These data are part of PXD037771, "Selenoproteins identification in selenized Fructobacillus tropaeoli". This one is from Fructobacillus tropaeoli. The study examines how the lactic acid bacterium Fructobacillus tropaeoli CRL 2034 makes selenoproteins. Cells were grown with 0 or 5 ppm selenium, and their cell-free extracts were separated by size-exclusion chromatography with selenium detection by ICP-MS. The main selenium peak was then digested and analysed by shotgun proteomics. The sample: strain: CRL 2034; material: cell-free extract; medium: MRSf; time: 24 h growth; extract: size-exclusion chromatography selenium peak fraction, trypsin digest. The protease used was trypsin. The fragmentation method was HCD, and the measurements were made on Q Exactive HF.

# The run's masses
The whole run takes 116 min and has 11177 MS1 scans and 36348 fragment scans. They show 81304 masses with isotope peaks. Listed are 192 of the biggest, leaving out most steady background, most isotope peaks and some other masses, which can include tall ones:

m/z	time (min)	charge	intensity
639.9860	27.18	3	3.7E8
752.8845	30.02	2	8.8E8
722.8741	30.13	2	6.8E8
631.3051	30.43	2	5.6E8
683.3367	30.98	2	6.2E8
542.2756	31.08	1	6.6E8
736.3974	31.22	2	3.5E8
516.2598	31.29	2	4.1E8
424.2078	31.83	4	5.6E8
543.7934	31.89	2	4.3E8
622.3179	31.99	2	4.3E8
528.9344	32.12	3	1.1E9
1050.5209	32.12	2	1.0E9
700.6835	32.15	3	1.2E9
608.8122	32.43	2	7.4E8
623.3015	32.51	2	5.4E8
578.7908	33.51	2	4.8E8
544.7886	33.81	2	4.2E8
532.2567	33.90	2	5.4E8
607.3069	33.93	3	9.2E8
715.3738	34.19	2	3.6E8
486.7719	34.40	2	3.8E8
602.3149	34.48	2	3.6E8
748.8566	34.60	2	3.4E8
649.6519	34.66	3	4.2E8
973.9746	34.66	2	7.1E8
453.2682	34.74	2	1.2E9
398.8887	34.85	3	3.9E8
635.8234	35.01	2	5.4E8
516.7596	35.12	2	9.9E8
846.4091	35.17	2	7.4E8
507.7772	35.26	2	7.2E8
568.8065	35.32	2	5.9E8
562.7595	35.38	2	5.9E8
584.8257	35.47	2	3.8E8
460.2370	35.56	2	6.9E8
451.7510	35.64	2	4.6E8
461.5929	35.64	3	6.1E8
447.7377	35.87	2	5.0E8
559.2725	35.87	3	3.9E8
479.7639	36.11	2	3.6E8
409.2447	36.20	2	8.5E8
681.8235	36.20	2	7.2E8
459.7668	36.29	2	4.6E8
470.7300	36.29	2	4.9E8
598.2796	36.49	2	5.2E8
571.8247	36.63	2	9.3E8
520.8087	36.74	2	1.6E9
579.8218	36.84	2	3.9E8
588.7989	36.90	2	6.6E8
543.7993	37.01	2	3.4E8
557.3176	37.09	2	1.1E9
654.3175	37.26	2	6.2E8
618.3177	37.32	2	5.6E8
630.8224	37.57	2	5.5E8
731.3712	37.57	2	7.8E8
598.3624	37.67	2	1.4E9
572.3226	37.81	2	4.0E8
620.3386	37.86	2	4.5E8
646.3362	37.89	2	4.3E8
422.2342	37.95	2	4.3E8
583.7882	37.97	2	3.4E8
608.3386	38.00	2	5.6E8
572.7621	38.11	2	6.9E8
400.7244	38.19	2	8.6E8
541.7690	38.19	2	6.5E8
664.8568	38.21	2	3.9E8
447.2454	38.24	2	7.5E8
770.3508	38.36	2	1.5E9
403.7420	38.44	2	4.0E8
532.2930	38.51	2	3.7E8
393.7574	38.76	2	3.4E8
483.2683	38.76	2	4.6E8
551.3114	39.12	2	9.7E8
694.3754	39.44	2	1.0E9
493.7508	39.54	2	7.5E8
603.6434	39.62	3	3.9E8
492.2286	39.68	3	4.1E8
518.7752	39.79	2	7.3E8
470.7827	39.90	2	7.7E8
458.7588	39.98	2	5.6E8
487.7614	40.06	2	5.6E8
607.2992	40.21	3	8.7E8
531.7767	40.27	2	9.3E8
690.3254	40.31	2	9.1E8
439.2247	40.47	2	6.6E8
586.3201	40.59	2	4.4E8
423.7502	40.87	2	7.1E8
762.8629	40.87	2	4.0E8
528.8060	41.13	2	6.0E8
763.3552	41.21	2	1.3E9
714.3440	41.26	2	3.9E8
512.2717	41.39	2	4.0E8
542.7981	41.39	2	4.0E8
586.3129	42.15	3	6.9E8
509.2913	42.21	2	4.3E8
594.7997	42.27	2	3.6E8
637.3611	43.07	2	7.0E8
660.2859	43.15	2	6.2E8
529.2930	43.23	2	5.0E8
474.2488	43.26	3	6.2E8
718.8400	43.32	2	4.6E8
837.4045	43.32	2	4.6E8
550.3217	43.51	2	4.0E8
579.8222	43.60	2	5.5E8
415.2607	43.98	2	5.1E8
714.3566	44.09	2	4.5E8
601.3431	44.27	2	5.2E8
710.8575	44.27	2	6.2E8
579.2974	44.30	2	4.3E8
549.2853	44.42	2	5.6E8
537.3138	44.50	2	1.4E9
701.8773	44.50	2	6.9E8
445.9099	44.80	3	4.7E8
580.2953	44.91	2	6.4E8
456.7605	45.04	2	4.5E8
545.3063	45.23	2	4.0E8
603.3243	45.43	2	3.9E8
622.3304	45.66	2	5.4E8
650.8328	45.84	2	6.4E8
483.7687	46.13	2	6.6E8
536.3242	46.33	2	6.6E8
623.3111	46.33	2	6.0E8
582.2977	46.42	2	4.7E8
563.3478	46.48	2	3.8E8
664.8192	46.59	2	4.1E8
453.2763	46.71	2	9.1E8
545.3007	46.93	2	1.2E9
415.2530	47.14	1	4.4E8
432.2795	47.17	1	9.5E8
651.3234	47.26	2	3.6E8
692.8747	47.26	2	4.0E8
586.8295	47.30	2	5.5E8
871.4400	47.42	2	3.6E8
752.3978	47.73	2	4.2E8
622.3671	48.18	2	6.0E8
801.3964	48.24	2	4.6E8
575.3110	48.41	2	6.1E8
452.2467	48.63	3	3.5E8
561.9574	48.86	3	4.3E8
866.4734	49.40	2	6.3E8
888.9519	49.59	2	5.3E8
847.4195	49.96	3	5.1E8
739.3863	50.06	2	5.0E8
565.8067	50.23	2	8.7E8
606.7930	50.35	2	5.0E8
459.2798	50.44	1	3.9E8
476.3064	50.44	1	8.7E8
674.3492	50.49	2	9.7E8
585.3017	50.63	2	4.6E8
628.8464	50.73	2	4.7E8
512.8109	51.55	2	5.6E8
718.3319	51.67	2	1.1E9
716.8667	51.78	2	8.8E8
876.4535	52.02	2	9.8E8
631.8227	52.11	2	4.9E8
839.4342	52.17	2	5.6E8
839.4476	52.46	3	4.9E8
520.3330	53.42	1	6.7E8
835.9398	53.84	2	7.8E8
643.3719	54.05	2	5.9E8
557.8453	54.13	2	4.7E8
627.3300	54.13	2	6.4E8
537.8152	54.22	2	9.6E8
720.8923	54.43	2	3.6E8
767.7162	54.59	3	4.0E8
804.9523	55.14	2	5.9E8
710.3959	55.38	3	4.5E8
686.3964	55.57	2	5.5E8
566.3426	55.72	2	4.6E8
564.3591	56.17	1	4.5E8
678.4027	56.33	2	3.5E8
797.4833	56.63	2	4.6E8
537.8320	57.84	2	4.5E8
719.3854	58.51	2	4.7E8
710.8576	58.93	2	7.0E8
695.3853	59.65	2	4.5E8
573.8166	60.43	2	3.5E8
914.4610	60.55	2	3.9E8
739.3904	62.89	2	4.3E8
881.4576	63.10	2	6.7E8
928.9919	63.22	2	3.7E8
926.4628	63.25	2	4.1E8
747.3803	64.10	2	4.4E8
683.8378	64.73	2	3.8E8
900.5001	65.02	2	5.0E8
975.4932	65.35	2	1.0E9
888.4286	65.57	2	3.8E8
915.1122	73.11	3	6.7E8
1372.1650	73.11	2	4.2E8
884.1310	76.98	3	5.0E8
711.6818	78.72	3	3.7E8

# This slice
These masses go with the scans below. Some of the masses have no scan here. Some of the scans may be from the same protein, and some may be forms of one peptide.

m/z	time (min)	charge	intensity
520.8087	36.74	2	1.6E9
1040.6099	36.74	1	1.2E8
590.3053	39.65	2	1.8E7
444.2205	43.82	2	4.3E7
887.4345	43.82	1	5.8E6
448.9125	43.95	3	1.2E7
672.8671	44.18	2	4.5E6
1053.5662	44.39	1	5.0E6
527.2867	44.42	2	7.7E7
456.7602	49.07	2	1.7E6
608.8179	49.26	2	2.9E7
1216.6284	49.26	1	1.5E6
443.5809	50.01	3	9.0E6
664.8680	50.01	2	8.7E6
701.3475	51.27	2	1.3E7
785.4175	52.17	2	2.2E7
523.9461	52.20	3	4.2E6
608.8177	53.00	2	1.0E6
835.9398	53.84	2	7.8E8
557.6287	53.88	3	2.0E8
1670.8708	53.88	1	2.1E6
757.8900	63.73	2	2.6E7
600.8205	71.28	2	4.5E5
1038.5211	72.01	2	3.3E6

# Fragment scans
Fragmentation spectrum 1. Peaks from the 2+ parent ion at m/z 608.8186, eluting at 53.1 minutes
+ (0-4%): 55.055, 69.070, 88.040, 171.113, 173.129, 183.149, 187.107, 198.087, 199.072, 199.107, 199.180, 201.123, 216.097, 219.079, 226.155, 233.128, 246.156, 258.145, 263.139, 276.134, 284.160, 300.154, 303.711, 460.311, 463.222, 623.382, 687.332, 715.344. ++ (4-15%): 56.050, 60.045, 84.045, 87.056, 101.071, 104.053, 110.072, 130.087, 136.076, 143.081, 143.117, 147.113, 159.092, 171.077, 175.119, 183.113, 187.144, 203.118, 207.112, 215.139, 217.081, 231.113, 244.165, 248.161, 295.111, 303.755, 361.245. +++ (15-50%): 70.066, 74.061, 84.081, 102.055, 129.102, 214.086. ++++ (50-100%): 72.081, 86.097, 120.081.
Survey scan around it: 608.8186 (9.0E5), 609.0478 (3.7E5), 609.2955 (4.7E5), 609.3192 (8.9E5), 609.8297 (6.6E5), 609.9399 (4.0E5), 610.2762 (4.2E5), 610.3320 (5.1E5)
Sequences that fit:
  FM(ox)AEVYVLTK | 0.99
From: Elongation factor Tu (tuf, A0A3F3H228)
Assignments: 86.10 [L/I immonium], 120.08 [F immonium], 72.08 [V immonium], 129.10 [y_1-H2O], 84.08 [K-NH3 immonium], 74.06 [T immonium], 102.06 [E immonium], 84.05 [E-H2O immonium], 147.11 [y_1], 136.08 [Y immonium], 187.14 [int. LT-CO], 295.11 [b_2], 231.11 [b_2-CH4SO], 130.09 [y_1-NH3], 248.16 [y_2], 361.25 [y_3], 215.14 [int. LT], 104.05 [M immonium], 300.15 [int. AEV], 219.08 [int. M(ox)A], 460.31 [y_4], 263.14 [int. VY], 623.38 [y_5], 463.22 [int. AEVY]

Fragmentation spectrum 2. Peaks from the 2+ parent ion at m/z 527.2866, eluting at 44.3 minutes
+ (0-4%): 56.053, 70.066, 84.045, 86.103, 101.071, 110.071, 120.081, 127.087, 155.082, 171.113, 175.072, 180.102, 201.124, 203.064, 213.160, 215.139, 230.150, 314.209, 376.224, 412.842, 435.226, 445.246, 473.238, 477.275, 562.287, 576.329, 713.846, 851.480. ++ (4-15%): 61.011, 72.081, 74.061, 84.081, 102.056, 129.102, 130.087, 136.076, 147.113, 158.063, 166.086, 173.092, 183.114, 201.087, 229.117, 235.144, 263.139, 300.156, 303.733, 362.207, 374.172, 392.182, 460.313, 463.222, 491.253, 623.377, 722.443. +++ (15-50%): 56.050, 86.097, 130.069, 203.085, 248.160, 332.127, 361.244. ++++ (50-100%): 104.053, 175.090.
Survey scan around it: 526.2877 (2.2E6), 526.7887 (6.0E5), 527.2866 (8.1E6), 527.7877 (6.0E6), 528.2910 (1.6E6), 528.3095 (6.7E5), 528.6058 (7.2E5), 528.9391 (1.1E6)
Against scan 1, this peptide measures about 163.06 Da lighter. Recurring here: that scan's y_1, y_2, y_3, y_4 and y_5.
Sequences that fit:
  MAEVYVLTK | 0.99
From: Elongation factor Tu (tuf, A0A3F3H228)
Assignments: 104.05 [M immonium], 175.09 [a_2], 203.09 [b_2], 86.10 [L/I immonium], 361.24 [y_3], 248.16 [y_2], 332.13 [b_3], 72.08 [V immonium], 623.38 [y_5], 147.11 [y_1], 263.14 [int. VY], 136.08 [Y immonium], 201.09 [int. AE], 460.31 [y_4], 392.18 [int. EVY], 102.06 [E immonium], 300.16 [int. AEV], 129.10 [y_1-H2O], 491.25 [int. EVYV], 722.44 [y_6], 235.14 [int. VY-CO], 374.17 [int. EVY-H2O], 229.12 [int. EV], 362.21 [int. VYV], 84.08 [K-NH3 immonium], 130.09 [y_1-NH3], 74.06 [T immonium], 173.09 [int. AE-CO], 201.12 [int. EV-CO], 230.15 [y_2-H2O], 215.14 [int. LT], 84.05 [E-H2O immonium], 851.48 [y_7], 376.22 [int. YVL], 314.21 [int. VLT], 213.16 [int. VL]

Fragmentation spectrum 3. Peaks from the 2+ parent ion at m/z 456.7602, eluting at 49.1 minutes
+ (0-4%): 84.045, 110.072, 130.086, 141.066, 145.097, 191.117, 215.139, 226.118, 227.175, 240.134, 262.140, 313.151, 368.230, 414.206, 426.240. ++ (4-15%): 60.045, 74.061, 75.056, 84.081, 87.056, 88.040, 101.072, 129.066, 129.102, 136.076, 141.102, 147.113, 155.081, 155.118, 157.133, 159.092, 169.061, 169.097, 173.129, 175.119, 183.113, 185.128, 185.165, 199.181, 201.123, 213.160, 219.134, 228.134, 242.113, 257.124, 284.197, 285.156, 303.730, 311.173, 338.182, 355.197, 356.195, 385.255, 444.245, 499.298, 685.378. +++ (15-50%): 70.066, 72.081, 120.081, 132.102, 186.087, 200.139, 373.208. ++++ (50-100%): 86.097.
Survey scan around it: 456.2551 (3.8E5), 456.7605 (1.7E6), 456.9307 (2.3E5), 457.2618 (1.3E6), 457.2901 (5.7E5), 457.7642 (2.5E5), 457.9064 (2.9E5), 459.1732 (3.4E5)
Sequences that fit:
  GQVLAAPGSI | 0.98
From: Elongation factor Tu (tuf, A0A3F3H228)
Assignments: 86.10 [L/I immonium], 200.14 [int. QV-CO], 186.09 [b_2], 373.21 [y_4], 70.07 [P immonium], 72.08 [V immonium], 132.10 [y_1], 285.16 [b_3], 444.25 [y_5], 169.06 [b_2-NH3], 201.12 [y_2-H2O], 242.11 [int. PGS], 219.13 [y_2], 355.20 [y_4-H2O], 157.13 [int. LA-CO], 155.08 [int. PG], 185.13 [int. LA], 141.10 [int. AP-CO], 228.13 [int. QV], 213.16 [int. VL], 60.05 [S immonium], 101.07 [Q immonium], 169.10 [int. AP], 284.20 [int. VLA], 185.17 [int. VL-CO], 84.05 [Q-NH3 immonium], 313.15 [int. APGS], 426.24 [y_5-H2O], 226.12 [int. APG], 240.13 [int. AAP]

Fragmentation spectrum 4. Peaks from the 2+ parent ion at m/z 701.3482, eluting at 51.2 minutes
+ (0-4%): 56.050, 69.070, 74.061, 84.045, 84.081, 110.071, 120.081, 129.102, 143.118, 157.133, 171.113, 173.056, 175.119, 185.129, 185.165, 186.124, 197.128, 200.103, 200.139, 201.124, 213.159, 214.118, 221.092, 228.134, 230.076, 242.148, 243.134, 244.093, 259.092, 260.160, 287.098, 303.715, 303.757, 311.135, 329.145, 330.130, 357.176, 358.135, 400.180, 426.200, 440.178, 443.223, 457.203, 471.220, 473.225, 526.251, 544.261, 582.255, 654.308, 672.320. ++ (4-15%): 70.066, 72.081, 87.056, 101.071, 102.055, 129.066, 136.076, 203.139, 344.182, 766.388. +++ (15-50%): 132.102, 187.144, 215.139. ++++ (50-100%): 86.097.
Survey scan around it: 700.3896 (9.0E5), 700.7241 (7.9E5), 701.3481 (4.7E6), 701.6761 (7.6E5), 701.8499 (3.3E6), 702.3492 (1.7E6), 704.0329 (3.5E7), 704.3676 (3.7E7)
Sequences that fit:
  TLEEAQAGDNIGAL | 0.99
From: Elongation factor Tu (tuf, A0A3F3H228)
Assignments: 86.10 [L/I immonium], 132.10 [y_1], 187.14 [a_2], 215.14 [b_2], 129.07 [int. AG], 203.14 [y_2], 101.07 [Q immonium], 87.06 [N immonium], 344.18 [b_3], 102.06 [E immonium], 260.16 [y_3], 473.23 [b_4], 74.06 [a_1], 228.13 [int. NI], 242.15 [y_3-H2O], 171.11 [int. IG], 244.09 [int. AGD], 84.05 [E-H2O immonium], 200.10 [int. AQ], 200.14 [int. NI-CO], 358.14 [int. AGDN], 259.09 [int. EE], 287.10 [int. GDN], 197.13 [b_2-H2O], 672.32 [b_6], 243.13 [int. LE], 330.13 [int. EEA], 143.12 [int. IG-CO], 526.25 [b_5-H2O], 654.31 [b_6-H2O], 544.26 [b_5], 311.14 [int. EAQ-H2O], 230.08 [int. DN], 173.06 [int. GD], 329.15 [int. EAQ], 185.13 [y_2-H2O], 400.18 [int. EAQA]

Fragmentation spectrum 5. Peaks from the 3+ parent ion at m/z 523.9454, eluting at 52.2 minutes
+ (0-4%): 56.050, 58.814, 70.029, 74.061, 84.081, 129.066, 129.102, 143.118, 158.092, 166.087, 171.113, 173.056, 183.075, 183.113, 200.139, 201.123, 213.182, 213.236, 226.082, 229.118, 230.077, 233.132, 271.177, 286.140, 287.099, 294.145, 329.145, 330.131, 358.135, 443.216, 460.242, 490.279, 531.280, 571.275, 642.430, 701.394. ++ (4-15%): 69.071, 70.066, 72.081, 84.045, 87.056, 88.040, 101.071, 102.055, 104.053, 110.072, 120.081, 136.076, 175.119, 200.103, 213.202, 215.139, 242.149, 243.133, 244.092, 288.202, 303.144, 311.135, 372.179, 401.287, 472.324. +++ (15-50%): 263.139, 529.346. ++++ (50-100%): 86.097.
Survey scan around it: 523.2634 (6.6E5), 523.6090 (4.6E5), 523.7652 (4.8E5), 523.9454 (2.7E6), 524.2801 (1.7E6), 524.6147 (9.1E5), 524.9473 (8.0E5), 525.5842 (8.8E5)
Sequences that fit:
  LEEAQAGDNIGALLR | 0.99
From: Elongation factor Tu (tuf, A0A3F3H228)
Assignments: 86.10 [L/I immonium], 529.35 [y_5], 175.12 [y_1], 215.14 [a_2], 84.05 [E-H2O immonium], 243.13 [b_2], 87.06 [N immonium], 472.32 [y_4], 101.07 [Q immonium], 401.29 [y_3], 244.09 [int. AGD], 88.04 [D immonium], 200.10 [int. AQ], 102.06 [E immonium], 288.20 [y_2], 242.15 [int. IGA], 372.18 [b_3], 311.14 [int. EAQ-H2O], 271.18 [y_2-NH3], 129.07 [int. AG], 143.12 [int. IG-CO], 443.22 [b_4], 642.43 [y_6], 358.14 [int. AGDN], 329.15 [int. EAQ], 571.28 [b_5], 230.08 [int. DN], 173.06 [int. GD], 330.13 [int. EEA], 287.10 [int. GDN], 171.11 [int. IG], 158.09 [y_1-NH3]

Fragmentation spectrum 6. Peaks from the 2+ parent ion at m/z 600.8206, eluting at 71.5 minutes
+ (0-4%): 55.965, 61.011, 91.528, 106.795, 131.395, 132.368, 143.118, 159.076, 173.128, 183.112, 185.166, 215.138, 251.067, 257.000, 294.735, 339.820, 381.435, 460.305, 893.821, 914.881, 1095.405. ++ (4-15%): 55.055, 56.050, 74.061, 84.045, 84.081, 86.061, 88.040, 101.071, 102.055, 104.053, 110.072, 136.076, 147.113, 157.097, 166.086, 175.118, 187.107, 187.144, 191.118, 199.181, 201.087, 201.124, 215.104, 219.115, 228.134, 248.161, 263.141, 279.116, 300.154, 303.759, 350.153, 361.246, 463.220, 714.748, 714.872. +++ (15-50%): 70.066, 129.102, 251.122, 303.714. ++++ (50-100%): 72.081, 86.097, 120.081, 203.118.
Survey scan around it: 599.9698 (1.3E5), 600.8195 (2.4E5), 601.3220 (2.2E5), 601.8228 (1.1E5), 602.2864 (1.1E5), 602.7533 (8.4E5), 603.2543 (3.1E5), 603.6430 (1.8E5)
Relative to scan 1, this peptide measures about 16.00 Da lighter. Shared peaks include that scan's y_1, y_2, y_3 and y_4. Moved by the same mass: scan 1's b_2 to 279.12.
Sequences that fit:
  FMAEVYVLTK | 0.98
From: Elongation factor Tu (tuf, A0A3F3H228)
Assignments: 86.10 [L/I immonium], 120.08 [F immonium], 72.08 [V immonium], 251.12 [a_2], 129.10 [y_1-H2O], 279.12 [b_2], 104.05 [M immonium], 136.08 [Y immonium], 84.05 [E-H2O immonium], 102.06 [E immonium], 361.25 [y_3], 248.16 [y_2], 74.06 [T immonium], 300.15 [int. AEV], 84.08 [K-NH3 immonium], 463.22 [int. AEVY], 147.11 [y_1], 187.14 [int. LT-CO], 263.14 [int. VY], 201.09 [int. AE], 350.15 [b_3], 215.14 [int. LT], 460.31 [y_4]

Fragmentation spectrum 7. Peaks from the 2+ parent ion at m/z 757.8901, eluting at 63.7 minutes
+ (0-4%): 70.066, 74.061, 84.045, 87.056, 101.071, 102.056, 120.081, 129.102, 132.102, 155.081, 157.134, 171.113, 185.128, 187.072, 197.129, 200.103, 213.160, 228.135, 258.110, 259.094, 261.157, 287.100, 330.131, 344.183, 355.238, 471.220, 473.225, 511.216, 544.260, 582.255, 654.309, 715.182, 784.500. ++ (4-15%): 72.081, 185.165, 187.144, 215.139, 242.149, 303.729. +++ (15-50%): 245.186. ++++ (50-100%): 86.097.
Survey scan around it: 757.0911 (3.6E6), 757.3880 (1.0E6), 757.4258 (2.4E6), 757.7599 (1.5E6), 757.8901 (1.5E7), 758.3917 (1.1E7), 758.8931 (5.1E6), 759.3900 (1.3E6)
Relative to scan 4, this peptide measures about 113.08 Da heavier. The peaks in common include scan 4's b_2, b_3, b_4, b_5 and y_1.
Sequences that fit:
  TLEEAQAGDNIGALL | 0.80
  another sequence or form | 0.20
From: Elongation factor Tu (tuf, A0A3F3H228), if the peptide is right
Assignments: 86.10 [L/I immonium], 245.19 [y_2], 187.14 [a_2], 215.14 [b_2], 242.15 [int. IGA], 132.10 [y_1], 157.13 [int. AL-CO], 171.11 [int. IG], 74.06 [a_1], 101.07 [Q immonium], 344.18 [b_3], 185.13 [int. AL], 197.13 [b_2-H2O], 259.09 [int. EE], 84.05 [E-H2O immonium], 473.23 [b_4], 102.06 [E immonium], 200.10 [int. AQ], 654.31 [b_6-H2O], 87.06 [N immonium], 544.26 [b_5], 228.14 [int. NI], 287.10 [int. GDN], 330.13 [int. EEA]

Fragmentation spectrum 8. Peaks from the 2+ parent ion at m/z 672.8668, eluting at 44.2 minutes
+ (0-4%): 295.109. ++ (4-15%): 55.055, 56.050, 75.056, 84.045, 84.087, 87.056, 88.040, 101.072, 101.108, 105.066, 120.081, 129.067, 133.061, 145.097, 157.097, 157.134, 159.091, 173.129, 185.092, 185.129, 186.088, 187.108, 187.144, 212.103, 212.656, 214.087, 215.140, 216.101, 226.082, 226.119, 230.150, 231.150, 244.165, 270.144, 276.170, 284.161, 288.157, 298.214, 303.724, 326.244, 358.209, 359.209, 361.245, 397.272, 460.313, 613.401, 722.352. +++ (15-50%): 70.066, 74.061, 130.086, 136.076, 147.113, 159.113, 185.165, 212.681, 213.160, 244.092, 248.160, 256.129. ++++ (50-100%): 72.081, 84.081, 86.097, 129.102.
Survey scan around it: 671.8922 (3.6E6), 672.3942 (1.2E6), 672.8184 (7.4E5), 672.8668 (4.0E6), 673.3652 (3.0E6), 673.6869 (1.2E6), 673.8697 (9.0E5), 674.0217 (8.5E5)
Against scan 1, the neutral mass is about 128.10 Da heavier. The peaks in common include scan 1's y_1, y_2, y_3 and y_4.
Sequences that fit:
  KFM(ox)AEVYVLTK | 0.99
From: Elongation factor Tu (tuf, A0A3F3H228)
Assignments: 86.10 [L/I immonium], 129.10 [y_1-H2O], 84.08 [K-NH3 immonium], 72.08 [V immonium], 248.16 [y_2], 147.11 [y_1], 136.08 [Y immonium], 130.09 [y_1-NH3], 74.06 [T immonium], 361.25 [y_3], 230.15 [y_2-H2O], 101.11 [a_1], 120.08 [F immonium], 359.21 [b_3-CH4SO], 460.31 [y_4], 84.05 [E-H2O immonium], 276.17 [b_2], 722.35 [b_6]

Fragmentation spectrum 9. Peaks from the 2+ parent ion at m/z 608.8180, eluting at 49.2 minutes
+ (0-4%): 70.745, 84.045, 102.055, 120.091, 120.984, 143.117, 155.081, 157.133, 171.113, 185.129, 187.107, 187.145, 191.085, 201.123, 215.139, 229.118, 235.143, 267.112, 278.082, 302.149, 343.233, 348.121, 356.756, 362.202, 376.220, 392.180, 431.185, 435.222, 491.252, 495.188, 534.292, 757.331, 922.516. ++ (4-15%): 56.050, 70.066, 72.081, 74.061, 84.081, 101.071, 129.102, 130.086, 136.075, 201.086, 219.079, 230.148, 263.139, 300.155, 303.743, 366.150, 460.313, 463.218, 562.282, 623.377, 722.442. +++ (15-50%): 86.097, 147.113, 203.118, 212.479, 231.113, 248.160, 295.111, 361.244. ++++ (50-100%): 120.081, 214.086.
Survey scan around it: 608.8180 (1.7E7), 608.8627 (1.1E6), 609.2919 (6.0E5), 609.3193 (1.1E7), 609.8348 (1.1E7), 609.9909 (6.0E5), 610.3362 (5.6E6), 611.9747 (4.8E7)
The same precursor as scan 1, but 4 min earlier. Recurring here: that scan's b_2, y_1, y_2, y_3, y_4 and y_5.
Sequences that fit:
  FM(ox)AEVYVLTK | 0.99
From: Elongation factor Tu (tuf, A0A3F3H228)
Assignments: 120.08 [F immonium], 86.10 [L/I immonium], 295.11 [b_2], 248.16 [y_2], 231.11 [b_2-CH4SO], 361.24 [y_3], 147.11 [y_1], 72.08 [V immonium], 129.10 [y_1-H2O], 623.38 [y_5], 84.08 [K-NH3 immonium], 300.16 [int. AEV], 463.22 [int. AEVY], 460.31 [y_4], 74.06 [T immonium], 263.14 [int. VY], 366.15 [b_3], 130.09 [y_1-NH3], 219.08 [int. M(ox)A], 722.44 [y_6], 136.08 [Y immonium], 230.15 [y_2-H2O], 201.09 [int. AE], 392.18 [int. EVY], 191.09 [int. M(ox)A-CO], 102.06 [E immonium], 348.12 [int. M(ox)AE], 495.19 [b_4], 229.12 [int. EV], 215.14 [int. LT], 302.15 [b_3-CH4SO], 922.52 [y_8], 343.23 [y_3-H2O], 84.05 [E-H2O immonium], 491.25 [int. EVYV], 235.14 [int. VY-CO], 376.22 [int. YVL], 267.11 [a_2], 757.33 [b_6], 187.15 [int. LT-CO], 201.12 [int. EV-CO]

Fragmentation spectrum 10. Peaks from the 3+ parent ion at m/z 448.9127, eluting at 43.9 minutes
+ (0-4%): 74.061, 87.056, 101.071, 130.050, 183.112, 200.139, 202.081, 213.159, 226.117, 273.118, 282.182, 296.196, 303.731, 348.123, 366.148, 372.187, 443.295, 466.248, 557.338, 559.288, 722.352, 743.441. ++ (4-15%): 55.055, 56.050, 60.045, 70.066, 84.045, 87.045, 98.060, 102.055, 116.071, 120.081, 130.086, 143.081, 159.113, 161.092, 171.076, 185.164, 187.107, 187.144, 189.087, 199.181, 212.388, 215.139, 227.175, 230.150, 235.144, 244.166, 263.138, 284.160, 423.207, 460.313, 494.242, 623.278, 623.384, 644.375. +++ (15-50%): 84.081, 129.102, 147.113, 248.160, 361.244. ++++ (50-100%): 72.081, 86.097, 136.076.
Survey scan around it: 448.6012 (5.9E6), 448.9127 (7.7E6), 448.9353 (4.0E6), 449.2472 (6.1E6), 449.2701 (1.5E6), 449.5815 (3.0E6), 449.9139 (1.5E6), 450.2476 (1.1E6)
Same neutral mass as scan 8, at another charge and at about the same time. The peaks in common include that scan's b_6, y_1, y_2, y_3 and y_4.
Sequences that fit:
  KFM(ox)AEVYVLTK | 0.99
From: Elongation factor Tu (tuf, A0A3F3H228)
Assignments: 72.08 [V immonium], 86.10 [L/I immonium], 136.08 [Y immonium], 129.10 [y_1-H2O], 248.16 [y_2], 84.08 [K-NH3 immonium], 361.24 [y_3], 147.11 [y_1], 102.06 [E immonium], 460.31 [y_4], 84.05 [E-H2O immonium], 116.07 [y_2-NH3++], 235.14 [int. VY-CO], 263.14 [int. VY], 187.14 [int. LT-CO], 623.38 [y_5], 494.24 [b_4], 130.09 [y_1-NH3], 623.28 [b_5], 230.15 [y_2-H2O], 215.14 [int. LT], 120.08 [F immonium], 185.16 [int. VL-CO], 423.21 [b_3], 722.35 [b_6], 348.12 [int. M(ox)AE], 213.16 [int. VL], 366.15 [int. FM(ox)A], 559.29 [b_5-CH4SO], 466.25 [a_4], 74.06 [y_1++]
Apparently also in the isolation window: STLLSVVSNAKPK (3+), giving 189.09 [b_2], 244.17 [y_2], 443.30 [y_4], 557.34 [y_5], 644.38 [y_6], 743.44 [y_7]

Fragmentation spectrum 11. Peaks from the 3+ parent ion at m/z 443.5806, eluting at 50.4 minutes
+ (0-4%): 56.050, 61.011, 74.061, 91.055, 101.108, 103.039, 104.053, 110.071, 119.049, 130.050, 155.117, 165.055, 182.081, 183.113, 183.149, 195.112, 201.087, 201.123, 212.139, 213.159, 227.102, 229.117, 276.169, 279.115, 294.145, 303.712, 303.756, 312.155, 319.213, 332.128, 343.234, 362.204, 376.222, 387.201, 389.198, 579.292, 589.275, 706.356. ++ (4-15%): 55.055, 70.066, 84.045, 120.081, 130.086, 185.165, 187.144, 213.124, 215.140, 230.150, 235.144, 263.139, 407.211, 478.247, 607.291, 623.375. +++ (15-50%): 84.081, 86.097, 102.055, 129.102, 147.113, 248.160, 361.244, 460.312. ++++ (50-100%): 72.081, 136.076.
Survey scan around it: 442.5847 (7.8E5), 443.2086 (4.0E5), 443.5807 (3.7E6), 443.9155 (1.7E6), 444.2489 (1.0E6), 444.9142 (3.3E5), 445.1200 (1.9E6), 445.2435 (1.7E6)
Relative to scan 10, this peptide measures about 16.00 Da lighter. Recurring here: scan 10's y_1, y_1++, y_2, y_3, y_4 and y_5. Shifted by that mass: that scan's b_3 to 407.21, b_4 to 478.25, b_5 to 607.29, b_6 to 706.36.
Sequences that fit:
  KFMAEVYVLTK | 0.99
From: Elongation factor Tu (tuf, A0A3F3H228)
Assignments: 72.08 [V immonium], 136.08 [Y immonium], 84.08 [K-NH3 immonium], 86.10 [L/I immonium], 248.16 [y_2], 361.24 [y_3], 129.10 [y_1-H2O], 147.11 [y_1], 102.06 [E immonium], 460.31 [y_4], 235.14 [int. VY-CO], 263.14 [int. VY], 84.05 [E-H2O immonium], 623.38 [y_5], 607.29 [b_5], 120.08 [F immonium], 130.09 [y_1-NH3], 478.25 [b_4], 230.15 [y_2-H2O], 215.14 [int. LT], 185.17 [int. VL-CO], 407.21 [b_3], 187.14 [int. LT-CO], 201.12 [int. EV-CO], 213.16 [int. VL], 74.06 [y_1++], 706.36 [b_6], 332.13 [int. MAE], 389.20 [b_3-H2O], 101.11 [a_1], 229.12 [int. EV], 343.23 [y_3-H2O], 201.09 [int. AE], 104.05 [M immonium], 579.29 [a_5], 376.22 [int. YVL], 362.20 [int. VYV], 279.12 [int. FM], 589.28 [b_5-H2O], 276.17 [b_2]

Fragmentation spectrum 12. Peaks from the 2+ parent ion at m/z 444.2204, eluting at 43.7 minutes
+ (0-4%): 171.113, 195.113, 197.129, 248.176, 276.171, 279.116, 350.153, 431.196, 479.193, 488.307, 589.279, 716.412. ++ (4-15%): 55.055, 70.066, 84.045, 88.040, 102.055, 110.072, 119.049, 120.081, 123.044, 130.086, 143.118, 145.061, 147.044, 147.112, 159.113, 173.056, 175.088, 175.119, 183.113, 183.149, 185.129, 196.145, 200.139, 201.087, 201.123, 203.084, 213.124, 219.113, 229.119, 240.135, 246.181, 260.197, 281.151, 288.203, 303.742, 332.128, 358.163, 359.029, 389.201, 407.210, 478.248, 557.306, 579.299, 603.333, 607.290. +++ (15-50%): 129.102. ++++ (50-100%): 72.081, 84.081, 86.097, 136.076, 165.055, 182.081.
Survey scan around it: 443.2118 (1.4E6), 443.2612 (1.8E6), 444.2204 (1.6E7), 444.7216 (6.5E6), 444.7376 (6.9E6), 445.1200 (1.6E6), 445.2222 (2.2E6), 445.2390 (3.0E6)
Compared with scan 11, the neutral mass is about 441.29 Da lighter. Recurring here: scan 11's b_2, b_3, b_4 and b_5. Shifted by that mass: that scan's y_5 to 182.08 (y_1 here).
Sequences that fit:
  KFMAEVY | 0.95
From: Elongation factor Tu (tuf, A0A3F3H228)
Assignments: 72.08 [V immonium], 182.08 [y_1], 136.08 [Y immonium], 84.08 [K-NH3 immonium], 332.13 [int. MAE], 607.29 [b_5], 102.06 [E immonium], 120.08 [F immonium], 281.15 [y_2], 84.05 [E-H2O immonium], 478.25 [b_4], 407.21 [b_3], 389.20 [b_3-H2O], 579.30 [a_5], 350.15 [int. FMA], 431.20 [int. MAEV], 479.19 [int. FMAE], 248.18 [a_2], 276.17 [b_2], 589.28 [b_5-H2O]

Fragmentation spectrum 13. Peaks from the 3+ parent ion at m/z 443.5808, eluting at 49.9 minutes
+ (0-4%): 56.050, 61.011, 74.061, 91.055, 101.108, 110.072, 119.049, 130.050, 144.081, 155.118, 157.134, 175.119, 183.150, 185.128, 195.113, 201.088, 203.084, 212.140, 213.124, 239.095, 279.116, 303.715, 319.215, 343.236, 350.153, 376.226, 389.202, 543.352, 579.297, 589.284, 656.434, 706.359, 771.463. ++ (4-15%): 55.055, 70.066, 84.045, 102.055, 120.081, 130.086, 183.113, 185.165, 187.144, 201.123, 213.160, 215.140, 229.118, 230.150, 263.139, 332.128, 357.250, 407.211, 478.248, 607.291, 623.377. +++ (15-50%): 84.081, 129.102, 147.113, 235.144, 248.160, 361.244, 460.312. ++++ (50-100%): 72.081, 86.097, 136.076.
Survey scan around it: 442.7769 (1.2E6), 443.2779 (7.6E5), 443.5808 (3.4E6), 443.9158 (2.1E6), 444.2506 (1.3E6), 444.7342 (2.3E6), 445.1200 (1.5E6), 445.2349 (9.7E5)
Same precursor as scan 11. Recurring here: scan 11's b_5, b_6, y_1, y_1++, y_2, y_3, y_4 and y_5.
Sequences that fit:
  KFMAEVYVLTK | 0.99
From: Elongation factor Tu (tuf, A0A3F3H228)
Assignments: 72.08 [V immonium], 86.10 [L/I immonium], 136.08 [Y immonium], 84.08 [K-NH3 immonium], 248.16 [y_2], 361.24 [y_3], 129.10 [y_1-H2O], 147.11 [y_1], 460.31 [y_4], 235.14 [int. VY-CO], 102.06 [E immonium], 263.14 [int. VY], 84.05 [E-H2O immonium], 623.38 [y_5], 607.29 [b_5], 201.12 [int. EV-CO], 229.12 [int. EV], 185.17 [int. VL-CO], 130.09 [y_1-NH3], 478.25 [b_4], 230.15 [y_2-H2O], 120.08 [F immonium], 187.14 [int. LT-CO], 215.14 [int. LT], 213.16 [int. VL], 332.13 [int. MAE], 407.21 [b_3], 201.09 [int. AE], 706.36 [b_6], 389.20 [b_3-H2O], 101.11 [a_1], 343.24 [y_3-H2O], 279.12 [int. FM], 376.23 [int. YVL], 74.06 [y_1++], 350.15 [int. FMA], 589.28 [b_5-H2O], 579.30 [a_5], 203.08 [int. MA]

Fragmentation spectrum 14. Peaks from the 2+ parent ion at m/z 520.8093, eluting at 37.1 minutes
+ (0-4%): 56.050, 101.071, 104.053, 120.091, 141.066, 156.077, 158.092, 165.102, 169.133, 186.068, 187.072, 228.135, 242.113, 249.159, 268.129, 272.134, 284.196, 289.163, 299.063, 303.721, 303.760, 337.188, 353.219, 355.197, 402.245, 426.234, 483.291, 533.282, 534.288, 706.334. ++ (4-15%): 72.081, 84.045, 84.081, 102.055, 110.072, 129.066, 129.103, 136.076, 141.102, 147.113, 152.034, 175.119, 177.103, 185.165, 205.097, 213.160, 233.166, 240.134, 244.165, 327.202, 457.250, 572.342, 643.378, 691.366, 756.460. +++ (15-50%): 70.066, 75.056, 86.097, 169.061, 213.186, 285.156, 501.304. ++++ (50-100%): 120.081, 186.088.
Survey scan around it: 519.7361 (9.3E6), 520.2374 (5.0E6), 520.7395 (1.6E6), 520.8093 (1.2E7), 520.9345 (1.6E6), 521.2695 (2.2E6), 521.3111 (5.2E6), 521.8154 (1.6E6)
Compared with scan 3, the neutral mass is about 128.10 Da heavier. Recurring here: scan 3's b_2 and b_3. Moved by the same mass: that scan's y_4 to 501.30 (y_5 here), y_5 to 572.34 (y_6 here).
Sequences that fit:
  GQVLAAPGSIK | 0.99
From: Elongation factor Tu (tuf, A0A3F3H228)
Assignments: 186.09 [b_2], 501.30 [y_5], 86.10 [L/I immonium], 70.07 [P immonium], 169.06 [b_2-NH3], 285.16 [b_3], 643.38 [y_7], 572.34 [y_6], 72.08 [V immonium], 756.46 [y_8], 129.10 [y_1-H2O], 84.05 [Q-NH3 immonium], 185.17 [int. VL-CO], 84.08 [K-NH3 immonium], 213.16 [int. VL], 147.11 [y_1], 240.13 [int. AAP], 355.20 [int. PGSI], 228.14 [int. QV], 101.07 [Q immonium], 242.11 [int. PGS], 158.09 [a_2], 483.29 [y_5-H2O], 284.20 [int. VLA], 268.13 [b_3-NH3], 353.22 [int. LAAP]

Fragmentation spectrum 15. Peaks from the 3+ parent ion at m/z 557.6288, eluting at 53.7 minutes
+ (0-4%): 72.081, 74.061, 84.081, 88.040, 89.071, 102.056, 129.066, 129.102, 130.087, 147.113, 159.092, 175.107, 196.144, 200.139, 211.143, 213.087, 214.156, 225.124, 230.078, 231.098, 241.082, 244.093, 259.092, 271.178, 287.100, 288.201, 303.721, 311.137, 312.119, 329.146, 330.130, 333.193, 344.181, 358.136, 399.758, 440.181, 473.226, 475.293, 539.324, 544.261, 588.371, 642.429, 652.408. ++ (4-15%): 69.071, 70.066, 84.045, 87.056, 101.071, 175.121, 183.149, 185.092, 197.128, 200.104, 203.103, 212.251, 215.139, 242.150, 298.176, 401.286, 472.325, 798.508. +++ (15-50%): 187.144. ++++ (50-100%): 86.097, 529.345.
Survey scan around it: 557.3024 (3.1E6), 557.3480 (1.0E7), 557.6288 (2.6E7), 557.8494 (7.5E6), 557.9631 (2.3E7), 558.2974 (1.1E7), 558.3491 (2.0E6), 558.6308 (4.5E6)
Compared with scan 5, this peptide measures about 101.05 Da heavier. The peaks in common include that scan's y_1, y_2, y_3, y_4, y_5 and y_6. Moved by the same mass: scan 5's b_2 to 344.18 (b_3 here), b_3 to 473.23 (b_4 here), b_4 to 544.26 (b_5 here).
Sequences that fit:
  TLEEAQAGDNIGALLR | 0.99
From: Elongation factor Tu (tuf, A0A3F3H228)
Assignments: 86.10 [L/I immonium], 529.35 [y_5], 187.14 [a_2], 215.14 [b_2], 175.12 [y_1], 101.07 [Q immonium], 84.05 [E-H2O immonium], 87.06 [N immonium], 472.33 [y_4], 401.29 [y_3], 200.10 [int. AQ], 197.13 [b_2-H2O], 242.15 [int. IGA], 288.20 [y_2], 129.07 [int. AG], 259.09 [int. EE], 287.10 [int. GDN], 344.18 [b_3], 642.43 [y_6], 88.04 [D immonium], 271.18 [y_2-NH3], 544.26 [b_5], 473.23 [b_4], 329.15 [int. EAQ], 330.13 [int. EEA], 230.08 [int. DN], 74.06 [a_1], 358.14 [int. AGDN], 312.12 [int. EEA-H2O], 244.09 [int. AGD], 241.08 [int. EE-H2O], 231.10 [int. EE-CO], 102.06 [E immonium], 311.14 [int. EAQ-H2O]

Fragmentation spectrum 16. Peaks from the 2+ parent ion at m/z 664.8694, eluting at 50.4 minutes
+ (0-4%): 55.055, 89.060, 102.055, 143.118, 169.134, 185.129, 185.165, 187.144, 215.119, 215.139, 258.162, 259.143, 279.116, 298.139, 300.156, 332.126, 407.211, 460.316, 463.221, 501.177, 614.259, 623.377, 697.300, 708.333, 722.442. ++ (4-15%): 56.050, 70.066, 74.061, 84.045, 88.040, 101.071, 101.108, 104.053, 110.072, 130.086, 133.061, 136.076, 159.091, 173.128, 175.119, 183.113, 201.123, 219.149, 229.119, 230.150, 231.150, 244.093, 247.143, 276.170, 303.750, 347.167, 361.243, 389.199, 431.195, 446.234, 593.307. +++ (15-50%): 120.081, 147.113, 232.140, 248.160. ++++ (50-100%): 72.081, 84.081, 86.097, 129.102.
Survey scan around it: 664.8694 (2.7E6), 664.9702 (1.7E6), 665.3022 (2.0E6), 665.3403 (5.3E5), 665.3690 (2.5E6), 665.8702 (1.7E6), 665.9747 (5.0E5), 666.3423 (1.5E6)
The same neutral mass as scan 13, at another charge. Shared peaks include that scan's b_3, y_1, y_2, y_3, y_4 and y_5.
Sequences that fit:
  KFMAEVYVLTK | 0.99
From: Elongation factor Tu (tuf, A0A3F3H228)
Assignments: 129.10 [y_1-H2O], 84.08 [K-NH3 immonium], 86.10 [L/I immonium], 72.08 [V immonium], 120.08 [F immonium], 147.11 [y_1], 248.16 [y_2], 101.11 [a_1], 136.08 [Y immonium], 84.05 [E-H2O immonium], 361.24 [y_3], 130.09 [y_1-NH3], 74.06 [T immonium], 276.17 [b_2], 230.15 [y_2-H2O], 389.20 [b_3-H2O], 104.05 [M immonium], 431.20 [int. MAEV], 102.06 [E immonium], 460.32 [y_4], 258.16 [b_2-H2O], 332.13 [int. MAE], 407.21 [b_3], 259.14 [b_2-NH3], 623.38 [y_5], 300.16 [int. AEV], 463.22 [int. AEVY], 722.44 [y_6]

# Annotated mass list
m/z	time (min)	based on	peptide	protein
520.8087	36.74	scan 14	GQVLAAPGSIK	tuf
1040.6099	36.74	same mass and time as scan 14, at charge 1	GQVLAAPGSIK	tuf
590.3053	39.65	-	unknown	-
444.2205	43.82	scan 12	KFMAEVY	tuf
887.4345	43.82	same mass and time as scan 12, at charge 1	KFMAEVY	tuf
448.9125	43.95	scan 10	KFM(ox)AEVYVLTK	tuf
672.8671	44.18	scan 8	KFM(ox)AEVYVLTK	tuf
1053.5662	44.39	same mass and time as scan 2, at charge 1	MAEVYVLTK	tuf
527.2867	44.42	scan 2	MAEVYVLTK	tuf
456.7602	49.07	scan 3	GQVLAAPGSI	tuf
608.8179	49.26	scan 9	FM(ox)AEVYVLTK	tuf
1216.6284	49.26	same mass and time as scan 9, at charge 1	FM(ox)AEVYVLTK	tuf
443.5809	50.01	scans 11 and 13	KFMAEVYVLTK	tuf
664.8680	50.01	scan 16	KFMAEVYVLTK	tuf
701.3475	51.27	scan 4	TLEEAQAGDNIGAL	tuf
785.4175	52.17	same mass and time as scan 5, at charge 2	LEEAQAGDNIGALLR	tuf
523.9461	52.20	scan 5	LEEAQAGDNIGALLR	tuf
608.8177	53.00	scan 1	FM(ox)AEVYVLTK	tuf
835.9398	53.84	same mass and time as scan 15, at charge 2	TLEEAQAGDNIGALLR	tuf
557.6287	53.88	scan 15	TLEEAQAGDNIGALLR	tuf
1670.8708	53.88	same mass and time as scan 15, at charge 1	TLEEAQAGDNIGALLR	tuf
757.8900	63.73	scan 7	TLEEAQAGDNIGALL (uncertain)	tuf, if the peptide is right
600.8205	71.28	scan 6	FMAEVYVLTK	tuf
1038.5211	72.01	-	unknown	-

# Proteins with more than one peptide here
- Scans 1, 2, 3, 4, 5, 6, 8, 9, 10, 11, 12, 13, 14, 15 and 16: 9 peptides of Elongation factor Tu (tuf, A0A3F3H228). These scans cover residues 266-281, 291-301 and 305-315 of its 395 residues. Scan 7 may belong here too.